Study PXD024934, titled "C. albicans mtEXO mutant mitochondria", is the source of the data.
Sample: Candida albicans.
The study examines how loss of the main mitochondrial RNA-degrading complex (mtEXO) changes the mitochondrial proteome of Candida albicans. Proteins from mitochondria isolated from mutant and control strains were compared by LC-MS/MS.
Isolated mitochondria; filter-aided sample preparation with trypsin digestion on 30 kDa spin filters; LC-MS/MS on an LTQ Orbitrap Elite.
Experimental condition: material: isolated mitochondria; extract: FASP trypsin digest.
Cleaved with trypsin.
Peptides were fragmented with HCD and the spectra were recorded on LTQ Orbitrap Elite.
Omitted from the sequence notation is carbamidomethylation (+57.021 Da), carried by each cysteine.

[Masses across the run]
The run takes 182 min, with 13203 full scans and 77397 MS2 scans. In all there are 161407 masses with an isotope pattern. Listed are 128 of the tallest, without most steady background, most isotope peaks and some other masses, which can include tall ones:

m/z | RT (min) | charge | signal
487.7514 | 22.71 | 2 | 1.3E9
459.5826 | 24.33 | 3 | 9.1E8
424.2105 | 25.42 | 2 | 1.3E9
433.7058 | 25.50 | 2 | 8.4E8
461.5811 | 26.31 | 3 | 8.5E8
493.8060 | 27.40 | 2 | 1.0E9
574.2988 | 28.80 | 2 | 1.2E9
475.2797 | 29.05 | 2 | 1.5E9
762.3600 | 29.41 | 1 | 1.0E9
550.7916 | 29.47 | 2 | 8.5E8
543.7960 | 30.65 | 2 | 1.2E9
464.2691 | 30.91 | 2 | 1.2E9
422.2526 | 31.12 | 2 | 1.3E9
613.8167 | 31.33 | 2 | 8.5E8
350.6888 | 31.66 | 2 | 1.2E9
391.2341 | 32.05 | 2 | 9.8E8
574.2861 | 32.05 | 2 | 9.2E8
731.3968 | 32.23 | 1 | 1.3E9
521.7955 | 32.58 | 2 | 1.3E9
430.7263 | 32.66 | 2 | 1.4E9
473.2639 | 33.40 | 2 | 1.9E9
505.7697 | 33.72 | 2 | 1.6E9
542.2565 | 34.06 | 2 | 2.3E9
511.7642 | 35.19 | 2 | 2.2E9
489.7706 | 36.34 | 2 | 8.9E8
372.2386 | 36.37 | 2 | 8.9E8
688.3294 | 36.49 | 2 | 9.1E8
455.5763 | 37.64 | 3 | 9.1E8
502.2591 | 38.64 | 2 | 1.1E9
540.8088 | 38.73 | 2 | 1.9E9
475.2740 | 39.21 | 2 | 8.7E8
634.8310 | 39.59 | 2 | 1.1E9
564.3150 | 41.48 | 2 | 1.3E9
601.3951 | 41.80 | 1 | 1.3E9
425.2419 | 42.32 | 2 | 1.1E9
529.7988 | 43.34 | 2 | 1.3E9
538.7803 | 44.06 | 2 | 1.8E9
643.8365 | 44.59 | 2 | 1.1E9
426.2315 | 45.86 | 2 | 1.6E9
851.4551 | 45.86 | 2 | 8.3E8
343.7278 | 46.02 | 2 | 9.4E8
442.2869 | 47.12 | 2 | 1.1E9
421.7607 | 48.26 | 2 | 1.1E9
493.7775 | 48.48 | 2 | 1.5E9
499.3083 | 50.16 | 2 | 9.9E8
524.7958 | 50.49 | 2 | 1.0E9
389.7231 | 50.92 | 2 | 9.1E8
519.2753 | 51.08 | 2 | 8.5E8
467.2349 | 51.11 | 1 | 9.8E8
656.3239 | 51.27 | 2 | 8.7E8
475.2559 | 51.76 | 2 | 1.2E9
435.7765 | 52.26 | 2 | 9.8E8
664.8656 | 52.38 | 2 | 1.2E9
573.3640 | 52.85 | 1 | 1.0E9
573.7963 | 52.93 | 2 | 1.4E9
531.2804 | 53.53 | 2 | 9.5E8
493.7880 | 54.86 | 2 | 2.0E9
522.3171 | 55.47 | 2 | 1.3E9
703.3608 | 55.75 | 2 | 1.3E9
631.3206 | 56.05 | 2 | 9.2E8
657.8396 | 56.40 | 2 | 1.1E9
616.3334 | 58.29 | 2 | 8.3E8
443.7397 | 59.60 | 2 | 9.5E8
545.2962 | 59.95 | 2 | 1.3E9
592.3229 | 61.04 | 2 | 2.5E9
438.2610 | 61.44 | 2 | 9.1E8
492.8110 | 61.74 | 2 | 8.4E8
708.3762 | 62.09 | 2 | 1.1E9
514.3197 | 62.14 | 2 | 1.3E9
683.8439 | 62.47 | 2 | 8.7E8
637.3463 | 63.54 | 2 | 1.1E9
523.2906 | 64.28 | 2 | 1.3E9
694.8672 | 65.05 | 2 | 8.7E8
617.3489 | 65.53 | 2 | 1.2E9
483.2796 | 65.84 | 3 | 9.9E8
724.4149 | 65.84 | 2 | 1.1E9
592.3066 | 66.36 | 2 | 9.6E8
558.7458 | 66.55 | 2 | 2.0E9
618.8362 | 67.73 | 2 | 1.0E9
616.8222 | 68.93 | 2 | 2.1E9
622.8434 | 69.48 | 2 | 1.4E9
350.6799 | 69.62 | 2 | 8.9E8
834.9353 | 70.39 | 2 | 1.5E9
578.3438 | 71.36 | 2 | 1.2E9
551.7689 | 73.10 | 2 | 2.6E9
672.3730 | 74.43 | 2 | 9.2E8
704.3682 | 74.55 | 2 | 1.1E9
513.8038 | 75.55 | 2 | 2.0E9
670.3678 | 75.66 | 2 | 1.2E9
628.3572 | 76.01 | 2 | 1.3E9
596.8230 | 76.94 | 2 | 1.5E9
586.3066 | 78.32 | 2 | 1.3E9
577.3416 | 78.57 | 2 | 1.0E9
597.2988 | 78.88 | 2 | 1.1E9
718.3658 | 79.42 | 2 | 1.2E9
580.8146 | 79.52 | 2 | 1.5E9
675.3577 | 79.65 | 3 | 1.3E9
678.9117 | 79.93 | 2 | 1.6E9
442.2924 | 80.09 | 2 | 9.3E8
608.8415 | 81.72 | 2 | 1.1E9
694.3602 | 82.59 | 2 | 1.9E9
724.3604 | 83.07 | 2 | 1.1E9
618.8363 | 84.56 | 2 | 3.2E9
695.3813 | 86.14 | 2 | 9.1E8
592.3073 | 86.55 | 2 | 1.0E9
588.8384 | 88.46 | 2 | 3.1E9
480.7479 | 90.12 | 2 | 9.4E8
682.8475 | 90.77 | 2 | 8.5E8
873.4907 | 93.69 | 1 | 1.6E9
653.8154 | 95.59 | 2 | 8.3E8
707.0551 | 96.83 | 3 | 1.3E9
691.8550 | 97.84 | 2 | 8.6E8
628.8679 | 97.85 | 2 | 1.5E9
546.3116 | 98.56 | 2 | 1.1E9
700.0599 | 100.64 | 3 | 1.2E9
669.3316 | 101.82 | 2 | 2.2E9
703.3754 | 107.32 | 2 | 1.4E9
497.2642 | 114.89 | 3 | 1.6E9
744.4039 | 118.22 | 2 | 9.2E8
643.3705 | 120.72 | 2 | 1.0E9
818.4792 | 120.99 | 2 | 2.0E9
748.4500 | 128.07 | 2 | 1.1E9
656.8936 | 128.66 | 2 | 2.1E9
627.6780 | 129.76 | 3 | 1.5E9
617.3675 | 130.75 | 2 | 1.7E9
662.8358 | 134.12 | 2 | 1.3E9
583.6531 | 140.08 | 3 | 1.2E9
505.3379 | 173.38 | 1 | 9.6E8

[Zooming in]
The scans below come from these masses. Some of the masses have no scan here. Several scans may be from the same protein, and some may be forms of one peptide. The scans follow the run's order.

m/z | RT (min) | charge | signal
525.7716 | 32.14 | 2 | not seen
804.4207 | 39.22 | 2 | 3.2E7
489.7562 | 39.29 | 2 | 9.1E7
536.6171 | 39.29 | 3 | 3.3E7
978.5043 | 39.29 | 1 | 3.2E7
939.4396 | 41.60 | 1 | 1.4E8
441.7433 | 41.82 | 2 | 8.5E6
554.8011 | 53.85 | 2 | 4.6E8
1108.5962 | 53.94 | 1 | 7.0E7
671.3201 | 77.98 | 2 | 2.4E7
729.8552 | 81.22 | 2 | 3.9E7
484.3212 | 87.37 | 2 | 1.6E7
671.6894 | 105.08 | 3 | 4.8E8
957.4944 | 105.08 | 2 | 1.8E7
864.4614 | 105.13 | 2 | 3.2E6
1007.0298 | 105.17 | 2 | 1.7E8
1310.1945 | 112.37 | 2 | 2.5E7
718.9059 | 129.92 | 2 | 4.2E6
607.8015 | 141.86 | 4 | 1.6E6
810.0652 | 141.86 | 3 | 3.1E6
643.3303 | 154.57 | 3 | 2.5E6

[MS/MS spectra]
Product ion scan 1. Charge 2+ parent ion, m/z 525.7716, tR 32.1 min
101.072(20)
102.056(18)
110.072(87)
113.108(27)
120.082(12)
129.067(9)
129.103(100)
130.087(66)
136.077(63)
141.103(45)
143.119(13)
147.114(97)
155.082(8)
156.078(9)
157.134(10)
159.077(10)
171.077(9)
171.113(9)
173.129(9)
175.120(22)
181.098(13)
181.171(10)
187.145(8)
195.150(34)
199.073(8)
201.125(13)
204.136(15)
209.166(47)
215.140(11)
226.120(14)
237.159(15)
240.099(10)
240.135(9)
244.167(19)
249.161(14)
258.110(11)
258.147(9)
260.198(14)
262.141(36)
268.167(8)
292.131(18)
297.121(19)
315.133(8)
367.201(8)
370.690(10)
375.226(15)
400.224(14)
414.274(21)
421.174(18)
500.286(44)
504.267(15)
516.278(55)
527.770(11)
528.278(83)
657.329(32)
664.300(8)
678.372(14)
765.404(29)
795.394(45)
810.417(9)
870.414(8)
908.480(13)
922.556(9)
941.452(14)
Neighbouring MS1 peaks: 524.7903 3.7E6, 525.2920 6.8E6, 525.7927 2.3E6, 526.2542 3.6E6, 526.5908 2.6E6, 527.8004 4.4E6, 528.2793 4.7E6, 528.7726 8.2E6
Peptide: GDISSTTIEK - medium, 65%
Source protein: Apm1p (APM1, Q5AJY4), if the peptide is right
Annotation:
- y1-18, 129.103
- y1, 147.114
- y1-17, 130.087
- y7, 765.404
- immonium E, 102.056
- y6, 678.372
- a3, 258.147

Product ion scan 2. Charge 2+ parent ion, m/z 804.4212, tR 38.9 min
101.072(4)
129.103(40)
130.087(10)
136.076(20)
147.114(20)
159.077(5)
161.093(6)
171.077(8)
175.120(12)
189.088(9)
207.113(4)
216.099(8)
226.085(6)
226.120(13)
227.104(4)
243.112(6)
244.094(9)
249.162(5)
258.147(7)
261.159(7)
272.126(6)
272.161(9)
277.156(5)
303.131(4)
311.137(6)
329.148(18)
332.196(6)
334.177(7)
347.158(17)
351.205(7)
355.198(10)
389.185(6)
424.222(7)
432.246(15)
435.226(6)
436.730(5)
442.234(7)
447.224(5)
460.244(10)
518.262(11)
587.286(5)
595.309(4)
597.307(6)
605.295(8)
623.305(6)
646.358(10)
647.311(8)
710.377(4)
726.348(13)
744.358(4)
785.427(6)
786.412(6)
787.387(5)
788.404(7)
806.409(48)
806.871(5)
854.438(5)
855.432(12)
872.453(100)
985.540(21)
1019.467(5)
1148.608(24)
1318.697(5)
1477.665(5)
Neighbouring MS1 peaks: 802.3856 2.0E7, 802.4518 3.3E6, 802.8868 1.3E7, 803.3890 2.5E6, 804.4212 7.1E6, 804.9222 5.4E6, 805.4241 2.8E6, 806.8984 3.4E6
Peptide: TSTGIYIPEKNQEK - high, 99%
Source protein: 10 kDa heat shock protein, mitochondrial (CAALFM_C114090WA, A0A1D8PFU8)
Annotation:
- y7, 872.453
- y1-18, 129.103
- y9, 1148.608
- y8, 985.540
- immonium Y, 136.076
- y1, 147.114
- b4-18, 329.148
- b4, 347.158
- a5, 432.246
- int. PEKNQE, 726.348
- y7-17, 855.432
- y4, 518.262
- y5, 646.358
- b5, 460.244
- int. PEK, 355.198
- y1-17, 130.087
- b2, 189.088
- int. TGI, 272.161
- b6-18, 605.295
- b2-18, 171.077
- int. GIY, 334.177
- b5-18, 442.234
- y2-18, 258.147
- a2, 161.093
- b3-18, 272.126
- int. TGIY, 435.226
- int. NQ, 243.112
- b6, 623.305
- int. PEKNQ, 597.307
- y7^2, 436.730
- int. IY-28, 249.162
- y7-18, 854.438
- y11, 1318.697
- int. TG, 159.077
- int. IY, 277.156
- immonium Q, 101.072
- y12^2, 710.377
- int. PE, 227.104
- a6, 595.309

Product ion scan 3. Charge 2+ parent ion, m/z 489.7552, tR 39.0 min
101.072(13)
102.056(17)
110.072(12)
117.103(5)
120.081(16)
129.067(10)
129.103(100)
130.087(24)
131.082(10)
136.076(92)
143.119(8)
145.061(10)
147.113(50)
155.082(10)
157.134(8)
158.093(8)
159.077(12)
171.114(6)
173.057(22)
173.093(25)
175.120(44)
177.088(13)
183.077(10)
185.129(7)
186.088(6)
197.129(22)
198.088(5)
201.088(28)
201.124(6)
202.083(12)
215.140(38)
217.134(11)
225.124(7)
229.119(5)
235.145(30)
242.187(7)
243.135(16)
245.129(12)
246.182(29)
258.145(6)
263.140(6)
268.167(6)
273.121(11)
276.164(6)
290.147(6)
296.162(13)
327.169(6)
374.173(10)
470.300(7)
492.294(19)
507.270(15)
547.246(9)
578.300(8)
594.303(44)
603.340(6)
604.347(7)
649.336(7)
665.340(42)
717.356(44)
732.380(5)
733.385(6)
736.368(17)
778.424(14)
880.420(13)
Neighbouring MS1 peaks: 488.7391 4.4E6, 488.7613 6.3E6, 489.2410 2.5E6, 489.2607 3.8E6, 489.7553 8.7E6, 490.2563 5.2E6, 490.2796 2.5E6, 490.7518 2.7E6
Peptide: ELSANSMVK - fairly high, 90%
Source protein: Uncharacterized protein (CAALFM_C401970WA, Q5AMQ1)
Annotation:
- y1-18, 129.103
- y1, 147.113
- a2, 215.140
- y2, 246.182
- y1-17, 130.087
- y7, 736.368
- a1, 102.056
- b2, 243.135
- y5, 578.300
- y6, 649.336
- b2-18, 225.124
Probably co-isolated: EALASGQFR (2+), giving y1 175.120, b2 201.088, y4 507.270, y5 594.303, y6 665.340, y7 778.424

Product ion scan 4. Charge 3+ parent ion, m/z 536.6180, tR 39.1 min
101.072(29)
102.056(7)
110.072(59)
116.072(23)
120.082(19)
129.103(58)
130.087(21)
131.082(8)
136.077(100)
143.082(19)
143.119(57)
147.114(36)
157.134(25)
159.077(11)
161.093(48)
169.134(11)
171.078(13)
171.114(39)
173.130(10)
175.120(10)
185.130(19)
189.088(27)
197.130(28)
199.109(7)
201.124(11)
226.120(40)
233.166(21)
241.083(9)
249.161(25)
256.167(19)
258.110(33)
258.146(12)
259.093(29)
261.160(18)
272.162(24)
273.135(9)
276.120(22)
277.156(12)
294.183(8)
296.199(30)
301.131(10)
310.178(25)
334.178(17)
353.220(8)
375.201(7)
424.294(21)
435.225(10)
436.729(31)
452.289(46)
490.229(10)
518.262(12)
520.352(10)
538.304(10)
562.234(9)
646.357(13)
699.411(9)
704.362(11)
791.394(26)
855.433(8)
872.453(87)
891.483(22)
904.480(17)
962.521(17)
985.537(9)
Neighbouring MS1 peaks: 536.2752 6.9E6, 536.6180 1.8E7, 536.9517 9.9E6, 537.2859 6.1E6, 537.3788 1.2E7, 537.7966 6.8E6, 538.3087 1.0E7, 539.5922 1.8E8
The same neutral mass as scan 2, in a different charge state and at about the same time. Shared peaks include that scan's b2, y1, y4, y5, y7, y7^2 and y8.
Peptide: TSTGIYIPEKNQEK - fairly high, 90%
Source protein: 10 kDa heat shock protein, mitochondrial (CAALFM_C114090WA, A0A1D8PFU8)
Annotation:
- immonium Y, 136.077
- y7, 872.453
- y1-18, 129.103
- a2, 161.093
- y1, 147.114
- y7^2, 436.729
- immonium Q, 101.072
- b2, 189.088
- int. TGI, 272.162
- y1-17, 130.087
- int. GIY, 334.178
- y5, 646.357
- b2-18, 171.078
- y2-18, 258.146
- y4, 518.262
- int. TGIY, 435.225
- y8, 985.537
- y7-17, 855.433
- immonium E, 102.056

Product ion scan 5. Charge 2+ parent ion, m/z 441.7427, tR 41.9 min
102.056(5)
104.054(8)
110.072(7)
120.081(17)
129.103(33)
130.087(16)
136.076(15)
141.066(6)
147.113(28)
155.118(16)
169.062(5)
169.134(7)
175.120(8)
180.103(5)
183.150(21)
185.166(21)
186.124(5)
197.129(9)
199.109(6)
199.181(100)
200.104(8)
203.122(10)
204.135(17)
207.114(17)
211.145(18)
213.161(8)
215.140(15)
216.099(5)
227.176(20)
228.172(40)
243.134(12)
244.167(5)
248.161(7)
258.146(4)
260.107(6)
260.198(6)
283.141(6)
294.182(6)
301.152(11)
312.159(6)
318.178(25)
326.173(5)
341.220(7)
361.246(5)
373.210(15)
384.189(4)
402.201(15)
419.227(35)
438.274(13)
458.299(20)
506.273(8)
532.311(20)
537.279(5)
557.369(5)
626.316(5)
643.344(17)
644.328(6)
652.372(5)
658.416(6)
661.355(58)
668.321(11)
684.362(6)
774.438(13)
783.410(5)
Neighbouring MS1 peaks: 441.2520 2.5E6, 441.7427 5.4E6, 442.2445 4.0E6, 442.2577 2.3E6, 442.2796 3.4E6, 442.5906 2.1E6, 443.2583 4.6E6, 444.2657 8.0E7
Peptide: VMQYLTK - fairly high, 90%
Source protein: Serine aminopeptidase S33 domain-containing protein (CAALFM_CR10500CA, A0A1D8PU91)
Annotation:
- y1-18, 129.103
- y1, 147.113
- y5-17^2, 318.178
- y1-17, 130.087
- immonium Y, 136.076
- a2, 203.122
- immonium M, 104.054
- y2, 248.161
- y6, 783.410
- y5, 652.372
- y3, 361.246

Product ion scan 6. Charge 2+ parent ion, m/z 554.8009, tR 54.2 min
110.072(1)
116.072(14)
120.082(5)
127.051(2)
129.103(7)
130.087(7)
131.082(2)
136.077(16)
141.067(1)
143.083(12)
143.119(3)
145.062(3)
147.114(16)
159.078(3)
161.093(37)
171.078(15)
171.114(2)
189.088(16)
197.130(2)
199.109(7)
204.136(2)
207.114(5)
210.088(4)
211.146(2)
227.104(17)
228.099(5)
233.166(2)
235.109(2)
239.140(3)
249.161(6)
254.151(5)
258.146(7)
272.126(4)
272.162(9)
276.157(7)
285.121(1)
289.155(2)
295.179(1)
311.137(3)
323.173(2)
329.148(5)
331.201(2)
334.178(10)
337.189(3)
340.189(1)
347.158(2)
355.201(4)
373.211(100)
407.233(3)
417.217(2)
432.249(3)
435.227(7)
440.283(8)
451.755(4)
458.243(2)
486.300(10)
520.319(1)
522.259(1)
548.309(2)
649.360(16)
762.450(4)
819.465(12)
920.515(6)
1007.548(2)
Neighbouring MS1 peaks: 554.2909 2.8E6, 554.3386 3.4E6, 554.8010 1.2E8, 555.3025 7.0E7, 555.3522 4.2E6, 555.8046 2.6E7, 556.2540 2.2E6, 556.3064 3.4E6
Relative to scan 2, the neutral mass is about 499.24 Da lighter. The peaks in common include that scan's b2, b4 and y1. Shifted by that mass: that scan's y7 to 373.211 (y3 here), y8 to 486.300 (y4 here), y9 to 649.360 (y5 here), y11 to 819.465 (y7 here).
Peptide: TSTGIYIPEK - high, 99%
Source protein: 10 kDa heat shock protein, mitochondrial (CAALFM_C114090WA, A0A1D8PFU8)
Annotation:
- y3, 373.211
- a2, 161.093
- int. PE, 227.104
- b2, 189.088
- y1, 147.114
- immonium Y, 136.077
- y5, 649.360
- b2-18, 171.078
- y7, 819.465
- int. GIY, 334.178
- y4, 486.300
- int. TGI, 272.162
- y1-18, 129.103
- int. TGIY, 435.227
- y1-17, 130.087
- y2, 276.157
- int. PE-28, 199.109
- y2-18, 258.146
- y8, 920.515
- b4-18, 329.148
- int. TGI-18, 254.151
- y3-18, 355.201
- b3-18, 272.126
- y8-18^2, 451.755
- y6, 762.450
- int. TG, 159.078
- int. GI-28, 143.119
- int. IP, 211.146
- b4, 347.158
- int. GI, 171.114
- y9, 1007.548
- int. TG-28, 131.082
- int. IPE, 340.189
- int. TG-18, 141.067

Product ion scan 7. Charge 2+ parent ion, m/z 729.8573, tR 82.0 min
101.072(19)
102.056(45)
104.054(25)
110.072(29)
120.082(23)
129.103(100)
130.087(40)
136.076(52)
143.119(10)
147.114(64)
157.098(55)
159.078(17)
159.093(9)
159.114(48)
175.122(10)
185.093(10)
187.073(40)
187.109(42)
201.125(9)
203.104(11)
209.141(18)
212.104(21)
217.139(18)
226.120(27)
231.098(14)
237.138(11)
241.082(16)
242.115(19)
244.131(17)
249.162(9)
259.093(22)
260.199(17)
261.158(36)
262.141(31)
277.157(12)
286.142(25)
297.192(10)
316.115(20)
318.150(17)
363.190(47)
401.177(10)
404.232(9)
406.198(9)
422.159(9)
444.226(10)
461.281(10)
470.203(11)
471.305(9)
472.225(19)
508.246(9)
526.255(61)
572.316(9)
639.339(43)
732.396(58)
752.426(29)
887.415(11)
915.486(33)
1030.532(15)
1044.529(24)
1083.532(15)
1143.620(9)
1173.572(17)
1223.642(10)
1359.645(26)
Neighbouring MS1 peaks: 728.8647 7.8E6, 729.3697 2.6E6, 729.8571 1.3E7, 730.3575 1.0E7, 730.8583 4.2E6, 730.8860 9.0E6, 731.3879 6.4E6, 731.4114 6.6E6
Peptide: VGEEEYLLYTDK - high, 99%
Source protein: 10 kDa heat shock protein, mitochondrial (CAALFM_C114090WA, A0A1D8PFU8)
Annotation:
- a2, 129.103
- y1, 147.114
- y4, 526.255
- b2, 157.098
- immonium Y, 136.076
- y3, 363.190
- immonium E, 102.056
- y5, 639.339
- int. GE, 187.073
- y1-17, 130.087
- y7, 915.486
- y2, 262.141
- y6, 752.426
- y11, 1359.645
- b3, 286.142
- y8, 1044.529
- int. EE, 259.093
- int. GEE, 316.115
- int. GE-28, 159.078
- y9, 1173.572
- y2-18, 244.131
- int. EE-18, 241.082
- int. EE-28, 231.098
- int. YL, 277.157
- int. EYL, 406.198
- y4-18, 508.246
- int. YL-28, 249.162
- int. EEY, 422.159

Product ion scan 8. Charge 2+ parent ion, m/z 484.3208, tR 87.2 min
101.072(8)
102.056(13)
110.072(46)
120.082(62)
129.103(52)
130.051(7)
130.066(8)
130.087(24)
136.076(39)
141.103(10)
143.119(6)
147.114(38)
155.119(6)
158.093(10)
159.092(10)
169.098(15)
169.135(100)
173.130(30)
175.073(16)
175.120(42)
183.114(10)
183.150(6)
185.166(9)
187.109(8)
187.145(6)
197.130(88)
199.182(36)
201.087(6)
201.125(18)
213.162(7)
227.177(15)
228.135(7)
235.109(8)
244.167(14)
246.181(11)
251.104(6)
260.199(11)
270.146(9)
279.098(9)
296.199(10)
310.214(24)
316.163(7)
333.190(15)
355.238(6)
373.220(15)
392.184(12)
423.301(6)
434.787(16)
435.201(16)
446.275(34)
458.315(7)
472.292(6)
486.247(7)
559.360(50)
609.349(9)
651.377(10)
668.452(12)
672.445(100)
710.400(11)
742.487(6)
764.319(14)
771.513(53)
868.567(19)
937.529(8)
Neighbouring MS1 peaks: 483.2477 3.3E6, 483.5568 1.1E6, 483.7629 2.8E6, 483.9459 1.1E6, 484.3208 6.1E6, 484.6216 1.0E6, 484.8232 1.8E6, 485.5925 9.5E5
Peptide: VPVLLLSAR - high, 99%
Source protein: Serine aminopeptidase S33 domain-containing protein (CAALFM_CR10500CA, A0A1D8PU91)
Annotation:
- a2, 169.135
- y6, 672.445
- b2, 197.130
- y7, 771.513
- y5, 559.360
- y1, 175.120
- int. LL-28, 199.182
- y4, 446.275
- int. PVL, 310.214
- y8, 868.567
- y8^2, 434.787
- int. LL, 227.177
- y3, 333.190
- b3, 296.199
- y1-17, 158.093
- int. VL-28, 185.166
- int. VL, 213.162
- y3-17, 316.163
- int. PVLL, 423.301
Probably co-isolated: LSSLLNLTHVPTR (3+), giving b2 201.125, y3 373.220, y4 472.292, y5 609.349, y6 710.400, y8 937.529

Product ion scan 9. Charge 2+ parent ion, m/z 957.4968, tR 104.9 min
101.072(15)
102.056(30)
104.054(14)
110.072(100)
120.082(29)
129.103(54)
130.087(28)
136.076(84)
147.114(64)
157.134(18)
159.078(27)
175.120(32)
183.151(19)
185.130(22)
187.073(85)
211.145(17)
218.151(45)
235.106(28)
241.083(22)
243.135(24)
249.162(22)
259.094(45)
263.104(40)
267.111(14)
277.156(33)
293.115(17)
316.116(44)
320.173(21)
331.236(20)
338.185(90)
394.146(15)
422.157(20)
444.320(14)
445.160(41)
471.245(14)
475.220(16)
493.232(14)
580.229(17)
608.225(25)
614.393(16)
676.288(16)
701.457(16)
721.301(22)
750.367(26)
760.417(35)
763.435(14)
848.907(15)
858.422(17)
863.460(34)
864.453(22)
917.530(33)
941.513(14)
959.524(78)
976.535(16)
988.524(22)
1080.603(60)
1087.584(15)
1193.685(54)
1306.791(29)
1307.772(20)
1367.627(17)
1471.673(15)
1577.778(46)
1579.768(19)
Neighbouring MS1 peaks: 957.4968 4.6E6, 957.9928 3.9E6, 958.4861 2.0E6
Peptide: GEEEYLLYTDKEILAK - high, 99%
Source protein: 10 kDa heat shock protein, mitochondrial (CAALFM_C114090WA, A0A1D8PFU8)
Annotation:
- b2, 187.073
- immonium Y, 136.076
- y1, 147.114
- y9, 1080.603
- y1-18, 129.103
- y10, 1193.685
- y2, 218.151
- b3, 316.116
- b4, 445.160
- y8, 917.530
- immonium E, 102.056
- y1-17, 130.087
- a2, 159.078
- b5, 608.225
- b6, 721.301
- y3, 331.236
- int. EEY, 422.157
- a5, 580.229
- y6, 701.457
- y4, 444.320
- int. LYTD, 493.232

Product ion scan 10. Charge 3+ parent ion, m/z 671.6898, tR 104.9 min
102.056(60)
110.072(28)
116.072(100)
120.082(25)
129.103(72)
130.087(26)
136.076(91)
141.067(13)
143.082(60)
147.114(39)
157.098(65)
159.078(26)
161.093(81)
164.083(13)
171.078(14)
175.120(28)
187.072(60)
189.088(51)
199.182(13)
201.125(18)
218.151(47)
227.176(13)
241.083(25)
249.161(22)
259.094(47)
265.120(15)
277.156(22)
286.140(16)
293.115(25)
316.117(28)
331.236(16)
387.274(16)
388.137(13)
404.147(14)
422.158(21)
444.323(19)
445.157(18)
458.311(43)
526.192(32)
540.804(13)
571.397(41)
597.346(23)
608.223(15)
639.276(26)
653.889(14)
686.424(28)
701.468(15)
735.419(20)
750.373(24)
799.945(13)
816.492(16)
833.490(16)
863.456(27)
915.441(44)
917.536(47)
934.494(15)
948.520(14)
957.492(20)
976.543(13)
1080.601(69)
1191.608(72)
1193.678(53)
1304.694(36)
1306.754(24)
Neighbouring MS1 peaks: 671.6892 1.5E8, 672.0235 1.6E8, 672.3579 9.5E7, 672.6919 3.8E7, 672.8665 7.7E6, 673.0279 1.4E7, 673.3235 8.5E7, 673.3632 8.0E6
Relative to scan 9, the neutral mass is about 99.07 Da heavier. The two peak together, so the shorter may have broken off the longer in the ion source. Recurring here: scan 9's y1, y2, y3, y4, y6, y8, y9 and y10. Moved by the same mass: scan 9's b2 to 286.140 (b3 here).
Peptide: VGEEEYLLYTDKEILAK - high, 99%
Source protein: 10 kDa heat shock protein, mitochondrial (CAALFM_C114090WA, A0A1D8PFU8)
Annotation:
- immonium Y, 136.076
- a2, 129.103
- y9, 1080.601
- b2, 157.098
- immonium E, 102.056
- y10, 1193.678
- y8, 917.536
- y2, 218.151
- b8-18, 915.441
- y1, 147.114
- int. GEE, 316.117
- y1-17, 130.087
- y11, 1306.754
- y10^2, 597.346
- int. EEY, 422.158
- y16^2, 957.492
- y12^2, 735.419
- y4, 444.323
- y2-17, 201.125
- int. GEEE, 445.157
- y3, 331.236
- b3, 286.140
- y7, 816.492
- y6, 701.468
- y11^2, 653.889
- int. EEY-18, 404.147
- y9^2, 540.804
- int. EEE, 388.137
- y13^2, 799.945

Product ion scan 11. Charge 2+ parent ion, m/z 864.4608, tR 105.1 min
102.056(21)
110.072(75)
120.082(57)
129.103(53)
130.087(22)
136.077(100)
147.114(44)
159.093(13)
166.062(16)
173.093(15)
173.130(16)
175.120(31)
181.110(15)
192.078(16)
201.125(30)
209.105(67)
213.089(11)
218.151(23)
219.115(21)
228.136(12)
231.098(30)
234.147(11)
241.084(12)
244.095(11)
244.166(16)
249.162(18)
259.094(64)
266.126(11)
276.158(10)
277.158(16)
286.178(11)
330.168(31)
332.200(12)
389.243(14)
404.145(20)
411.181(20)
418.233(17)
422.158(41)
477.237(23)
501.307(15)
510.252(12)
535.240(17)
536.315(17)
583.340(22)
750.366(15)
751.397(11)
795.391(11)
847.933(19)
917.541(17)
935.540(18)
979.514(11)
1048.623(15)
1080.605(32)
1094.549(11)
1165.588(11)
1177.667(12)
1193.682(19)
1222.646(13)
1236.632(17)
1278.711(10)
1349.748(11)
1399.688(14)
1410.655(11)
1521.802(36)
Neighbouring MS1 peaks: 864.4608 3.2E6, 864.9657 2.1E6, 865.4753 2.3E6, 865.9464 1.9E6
Compared with scan 9, the neutral mass is about 186.07 Da lighter. The peaks in common include scan 9's y1, y2, y8, y9 and y10. Moved by the same mass: that scan's b4 to 259.094 (b2 here), b5 to 422.158 (b3 here), b6 to 535.240 (b4 here).
Peptide: EEYLLYTDKEILAK - high, 99%
Source protein: 10 kDa heat shock protein, mitochondrial (CAALFM_C114090WA, A0A1D8PFU8)
Annotation:
- immonium Y, 136.077
- b2, 259.094
- y1-18, 129.103
- y1, 147.114
- b3, 422.158
- y9, 1080.605
- a2, 231.098
- y2-17, 201.125
- y2, 218.151
- y1-17, 130.087
- a1, 102.056
- b3-18, 404.145
- y10, 1193.682
- y8, 917.541
- b4, 535.240
- b2-18, 241.084

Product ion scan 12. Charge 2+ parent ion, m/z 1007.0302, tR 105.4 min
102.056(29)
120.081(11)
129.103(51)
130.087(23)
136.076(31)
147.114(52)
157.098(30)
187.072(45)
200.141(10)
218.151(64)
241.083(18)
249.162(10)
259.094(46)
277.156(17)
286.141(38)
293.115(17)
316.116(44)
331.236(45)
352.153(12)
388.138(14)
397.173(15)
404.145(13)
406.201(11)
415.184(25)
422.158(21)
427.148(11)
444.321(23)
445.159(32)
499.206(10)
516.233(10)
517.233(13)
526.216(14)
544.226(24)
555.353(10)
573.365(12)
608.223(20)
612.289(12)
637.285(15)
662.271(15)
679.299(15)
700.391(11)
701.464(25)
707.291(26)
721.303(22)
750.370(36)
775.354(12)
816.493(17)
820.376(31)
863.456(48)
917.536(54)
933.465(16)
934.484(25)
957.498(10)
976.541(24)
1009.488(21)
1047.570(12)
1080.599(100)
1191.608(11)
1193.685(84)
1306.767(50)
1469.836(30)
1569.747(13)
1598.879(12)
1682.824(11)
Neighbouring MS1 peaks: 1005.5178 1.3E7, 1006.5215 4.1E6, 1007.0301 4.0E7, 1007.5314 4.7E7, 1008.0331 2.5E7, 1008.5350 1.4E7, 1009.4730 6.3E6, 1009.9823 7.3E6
The same neutral mass as scan 10, at another charge and at about the same time. The peaks in common include that scan's y4, y6, y7, y8, y9, y10, y11 and y16^2.
Peptide: VGEEEYLLYTDKEILAK - high, 99%
Source protein: 10 kDa heat shock protein, mitochondrial (CAALFM_C114090WA, A0A1D8PFU8)
Annotation:
- y9, 1080.599
- y10, 1193.685
- y2, 218.151
- y8, 917.536
- y1, 147.114
- a2, 129.103
- y11, 1306.767
- int. EE, 259.094
- int. GE, 187.072
- y3, 331.236
- int. GEE, 316.116
- b3, 286.141
- int. GEEE, 445.159
- immonium Y, 136.076
- b7, 820.376
- b2, 157.098
- y12, 1469.836
- immonium E, 102.056
- b6, 707.291
- b4, 415.184
- y6, 701.464
- b5, 544.226
- y1-17, 130.087
- y4, 444.321
- int. EEY, 422.158
- int. EE-18, 241.083
- int. YL, 277.156
- y7, 816.493
- int. EY, 293.115
- b8, 933.465
- a6, 679.299
- b4-18, 397.173
- int. EEE, 388.138
- b5-18, 526.216
- b13, 1569.747
- int. EEY-18, 404.145
- y5, 573.365
- y13, 1598.879
- int. EYL, 406.201
- b14, 1682.824
- y2-18, 200.141
- a5, 516.233
- y5-18, 555.353
- y16^2, 957.498
- int. YL-28, 249.162

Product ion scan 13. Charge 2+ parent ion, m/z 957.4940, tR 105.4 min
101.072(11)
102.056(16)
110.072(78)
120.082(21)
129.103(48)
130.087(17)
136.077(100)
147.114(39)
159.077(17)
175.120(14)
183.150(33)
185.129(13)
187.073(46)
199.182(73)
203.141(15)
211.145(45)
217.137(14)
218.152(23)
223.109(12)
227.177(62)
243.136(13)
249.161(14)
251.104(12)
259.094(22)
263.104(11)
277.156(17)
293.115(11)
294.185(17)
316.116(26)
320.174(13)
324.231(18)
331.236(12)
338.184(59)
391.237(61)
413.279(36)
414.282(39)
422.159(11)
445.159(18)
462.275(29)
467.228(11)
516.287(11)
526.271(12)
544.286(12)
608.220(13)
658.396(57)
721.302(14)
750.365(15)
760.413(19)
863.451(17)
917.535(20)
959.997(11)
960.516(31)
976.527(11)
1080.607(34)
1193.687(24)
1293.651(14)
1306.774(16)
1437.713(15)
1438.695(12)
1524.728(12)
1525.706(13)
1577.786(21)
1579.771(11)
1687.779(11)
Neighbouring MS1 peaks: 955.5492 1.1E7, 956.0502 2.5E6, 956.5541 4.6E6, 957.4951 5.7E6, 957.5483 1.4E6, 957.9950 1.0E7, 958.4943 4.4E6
The same precursor as scan 9. Shared peaks include that scan's b5, b6, y1, y2, y3, y8, y9 and y10.
Peptide: GEEEYLLYTDKEILAK - high, 99%
Source protein: 10 kDa heat shock protein, mitochondrial (CAALFM_C114090WA, A0A1D8PFU8)
Annotation:
- immonium Y, 136.077
- y1-18, 129.103
- b2, 187.073
- y1, 147.114
- y9, 1080.607
- b3, 316.116
- y10, 1193.687
- y2, 218.152
- y8, 917.535
- b4, 445.159
- a2, 159.077
- y1-17, 130.087
- y11, 1306.774
- immonium E, 102.056
- b6, 721.302
- b5, 608.220
- y3, 331.236
- int. EEY, 422.159

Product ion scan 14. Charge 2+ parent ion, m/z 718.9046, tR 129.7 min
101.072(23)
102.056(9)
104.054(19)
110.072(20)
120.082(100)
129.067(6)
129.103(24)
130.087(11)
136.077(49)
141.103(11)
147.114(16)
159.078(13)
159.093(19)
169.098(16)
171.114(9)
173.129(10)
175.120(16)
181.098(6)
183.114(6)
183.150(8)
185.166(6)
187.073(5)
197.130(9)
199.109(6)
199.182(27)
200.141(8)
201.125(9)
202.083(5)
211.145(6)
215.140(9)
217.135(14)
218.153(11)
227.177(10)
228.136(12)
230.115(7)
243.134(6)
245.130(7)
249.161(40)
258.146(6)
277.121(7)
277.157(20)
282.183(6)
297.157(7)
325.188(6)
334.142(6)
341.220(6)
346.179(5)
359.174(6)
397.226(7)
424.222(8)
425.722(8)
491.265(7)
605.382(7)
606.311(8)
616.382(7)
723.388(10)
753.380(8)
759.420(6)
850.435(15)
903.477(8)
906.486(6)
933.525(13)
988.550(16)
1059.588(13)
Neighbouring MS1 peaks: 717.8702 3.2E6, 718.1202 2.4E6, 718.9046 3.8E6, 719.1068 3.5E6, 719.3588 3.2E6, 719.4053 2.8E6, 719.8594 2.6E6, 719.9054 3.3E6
Peptide: YILNPIWINYK - high, 99%
Source protein: Uncharacterized protein (CAALFM_C401970WA, Q5AMQ1)
Annotation:
- immonium Y, 136.077
- a2, 249.161
- y1-18, 129.103
- b2, 277.157
- immonium W, 159.093
- y1, 147.114
- y7, 933.525
- y1-17, 130.087
- y5, 723.388
- y3, 424.222
- int. PIW, 397.226
- int. ILN, 341.220
- int. LNP, 325.188

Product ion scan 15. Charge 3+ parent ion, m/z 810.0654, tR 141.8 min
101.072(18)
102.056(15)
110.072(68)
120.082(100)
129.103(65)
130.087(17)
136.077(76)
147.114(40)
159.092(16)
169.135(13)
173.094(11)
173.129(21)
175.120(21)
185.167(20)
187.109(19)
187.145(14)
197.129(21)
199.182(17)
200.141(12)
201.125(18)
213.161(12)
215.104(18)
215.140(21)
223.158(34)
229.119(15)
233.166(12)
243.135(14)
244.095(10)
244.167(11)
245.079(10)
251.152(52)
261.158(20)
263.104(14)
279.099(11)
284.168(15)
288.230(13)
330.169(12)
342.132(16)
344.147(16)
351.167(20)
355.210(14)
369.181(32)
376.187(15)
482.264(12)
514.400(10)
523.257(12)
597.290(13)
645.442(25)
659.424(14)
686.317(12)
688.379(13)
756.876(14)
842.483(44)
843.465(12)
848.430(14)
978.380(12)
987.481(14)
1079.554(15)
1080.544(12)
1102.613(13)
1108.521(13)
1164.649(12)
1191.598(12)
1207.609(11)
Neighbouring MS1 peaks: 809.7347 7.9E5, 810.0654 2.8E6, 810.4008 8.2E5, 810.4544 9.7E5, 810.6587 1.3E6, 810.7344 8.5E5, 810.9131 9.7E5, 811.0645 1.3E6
Peptide: DEEKDYNTIIQDYLAYVAHK - fairly high, 90%
Source protein: Uncharacterized protein (CAALFM_C401970WA, Q5AMQ1)
Annotation:
- immonium Y, 136.077
- immonium H, 110.072
- y1-18, 129.103
- y1, 147.114
- immonium Q, 101.072
- y1-17, 130.087
- y9, 1079.554
- y2, 284.168
- immonium E, 102.056
- y3, 355.210
- y6, 688.379
- b8-17, 978.380
- y10, 1207.609
- b2, 245.079

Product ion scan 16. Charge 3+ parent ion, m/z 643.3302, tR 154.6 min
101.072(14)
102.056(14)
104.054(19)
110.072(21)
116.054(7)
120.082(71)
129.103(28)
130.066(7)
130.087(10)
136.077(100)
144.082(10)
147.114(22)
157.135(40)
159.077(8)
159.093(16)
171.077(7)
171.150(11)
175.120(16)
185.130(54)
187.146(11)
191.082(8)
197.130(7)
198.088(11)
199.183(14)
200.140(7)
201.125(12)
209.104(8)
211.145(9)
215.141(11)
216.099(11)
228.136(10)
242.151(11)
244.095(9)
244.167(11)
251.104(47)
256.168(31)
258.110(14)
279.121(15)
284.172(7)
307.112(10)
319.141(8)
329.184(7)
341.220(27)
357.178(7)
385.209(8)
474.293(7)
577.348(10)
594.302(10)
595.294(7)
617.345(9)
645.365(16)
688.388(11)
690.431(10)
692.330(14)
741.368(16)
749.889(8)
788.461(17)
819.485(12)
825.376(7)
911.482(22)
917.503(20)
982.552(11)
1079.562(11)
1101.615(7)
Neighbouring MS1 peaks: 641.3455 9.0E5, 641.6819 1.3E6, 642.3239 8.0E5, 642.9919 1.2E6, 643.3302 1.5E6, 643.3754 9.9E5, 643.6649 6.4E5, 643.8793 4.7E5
Peptide: DYNTIIQDYLAYVAHK via the M+1 peak - medium, 70%
Source protein: Uncharacterized protein (CAALFM_C401970WA, Q5AMQ1), if the peptide is right
Annotation:
- immonium Y, 136.077
- a2, 251.104
- y1-18, 129.103
- y1, 147.114
- immonium H, 110.072
- immonium Q, 101.072
- y9, 1079.562
- y6, 688.388
- y1-17, 130.087
- y5, 617.345
- y2, 284.172
- int. NTI, 329.184
- int. IQD, 357.178

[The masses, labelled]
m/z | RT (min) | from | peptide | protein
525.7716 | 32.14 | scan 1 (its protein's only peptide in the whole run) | GDISSTTIEK (uncertain) | APM1, if the peptide is right (rests on one peptide)
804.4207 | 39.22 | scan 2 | TSTGIYIPEKNQEK | 10 kDa heat shock protein, mitochondrial (A0A1D8PFU8)
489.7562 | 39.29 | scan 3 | ELSANSMVK | Uncharacterized protein (Q5AMQ1)
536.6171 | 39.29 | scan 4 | TSTGIYIPEKNQEK | 10 kDa heat shock protein, mitochondrial (A0A1D8PFU8)
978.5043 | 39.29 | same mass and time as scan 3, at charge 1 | ELSANSMVK | Uncharacterized protein (Q5AMQ1)
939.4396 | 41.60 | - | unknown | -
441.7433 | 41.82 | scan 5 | VMQYLTK | Serine aminopeptidase S33 domain-containing protein (A0A1D8PU91)
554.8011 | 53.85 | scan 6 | TSTGIYIPEK | 10 kDa heat shock protein, mitochondrial (A0A1D8PFU8)
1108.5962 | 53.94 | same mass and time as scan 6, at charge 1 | TSTGIYIPEK | 10 kDa heat shock protein, mitochondrial (A0A1D8PFU8)
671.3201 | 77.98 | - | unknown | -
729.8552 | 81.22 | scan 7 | VGEEEYLLYTDK | 10 kDa heat shock protein, mitochondrial (A0A1D8PFU8)
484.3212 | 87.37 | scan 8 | VPVLLLSAR | Serine aminopeptidase S33 domain-containing protein (A0A1D8PU91)
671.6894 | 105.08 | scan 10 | VGEEEYLLYTDKEILAK | 10 kDa heat shock protein, mitochondrial (A0A1D8PFU8)
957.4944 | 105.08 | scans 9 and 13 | GEEEYLLYTDKEILAK | 10 kDa heat shock protein, mitochondrial (A0A1D8PFU8)
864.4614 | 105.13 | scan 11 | EEYLLYTDKEILAK | 10 kDa heat shock protein, mitochondrial (A0A1D8PFU8)
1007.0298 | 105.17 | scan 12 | VGEEEYLLYTDKEILAK | 10 kDa heat shock protein, mitochondrial (A0A1D8PFU8)
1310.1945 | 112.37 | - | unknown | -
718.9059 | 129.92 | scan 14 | YILNPIWINYK | Uncharacterized protein (Q5AMQ1)
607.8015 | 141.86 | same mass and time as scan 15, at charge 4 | DEEKDYNTIIQDYLAYVAHK | Uncharacterized protein (Q5AMQ1)
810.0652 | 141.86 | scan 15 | DEEKDYNTIIQDYLAYVAHK | Uncharacterized protein (Q5AMQ1)
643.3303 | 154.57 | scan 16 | DYNTIIQDYLAYVAHK via the M+1 peak (uncertain) | Uncharacterized protein (Q5AMQ1), if the peptide is right

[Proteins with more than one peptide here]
- Scans 2, 4, 6, 7, 9, 10, 11, 12 and 13: 6 peptides of 10 kDa heat shock protein, mitochondrial (CAALFM_C114090WA, A0A1D8PFU8). These scans cover residues 29-42 and 86-102 of its 106 residues.
- Scans 3, 14 and 15: 3 peptides of Uncharacterized protein (CAALFM_C401970WA, Q5AMQ1). These scans cover residues 180-190, 239-258 and 423-431 of its 437 residues. Scan 16 may belong here too.
- Scans 5 and 8: 2 peptides of Serine aminopeptidase S33 domain-containing protein (CAALFM_CR10500CA, A0A1D8PU91). These scans cover residues 144-150 and 230-238 of its 296 residues.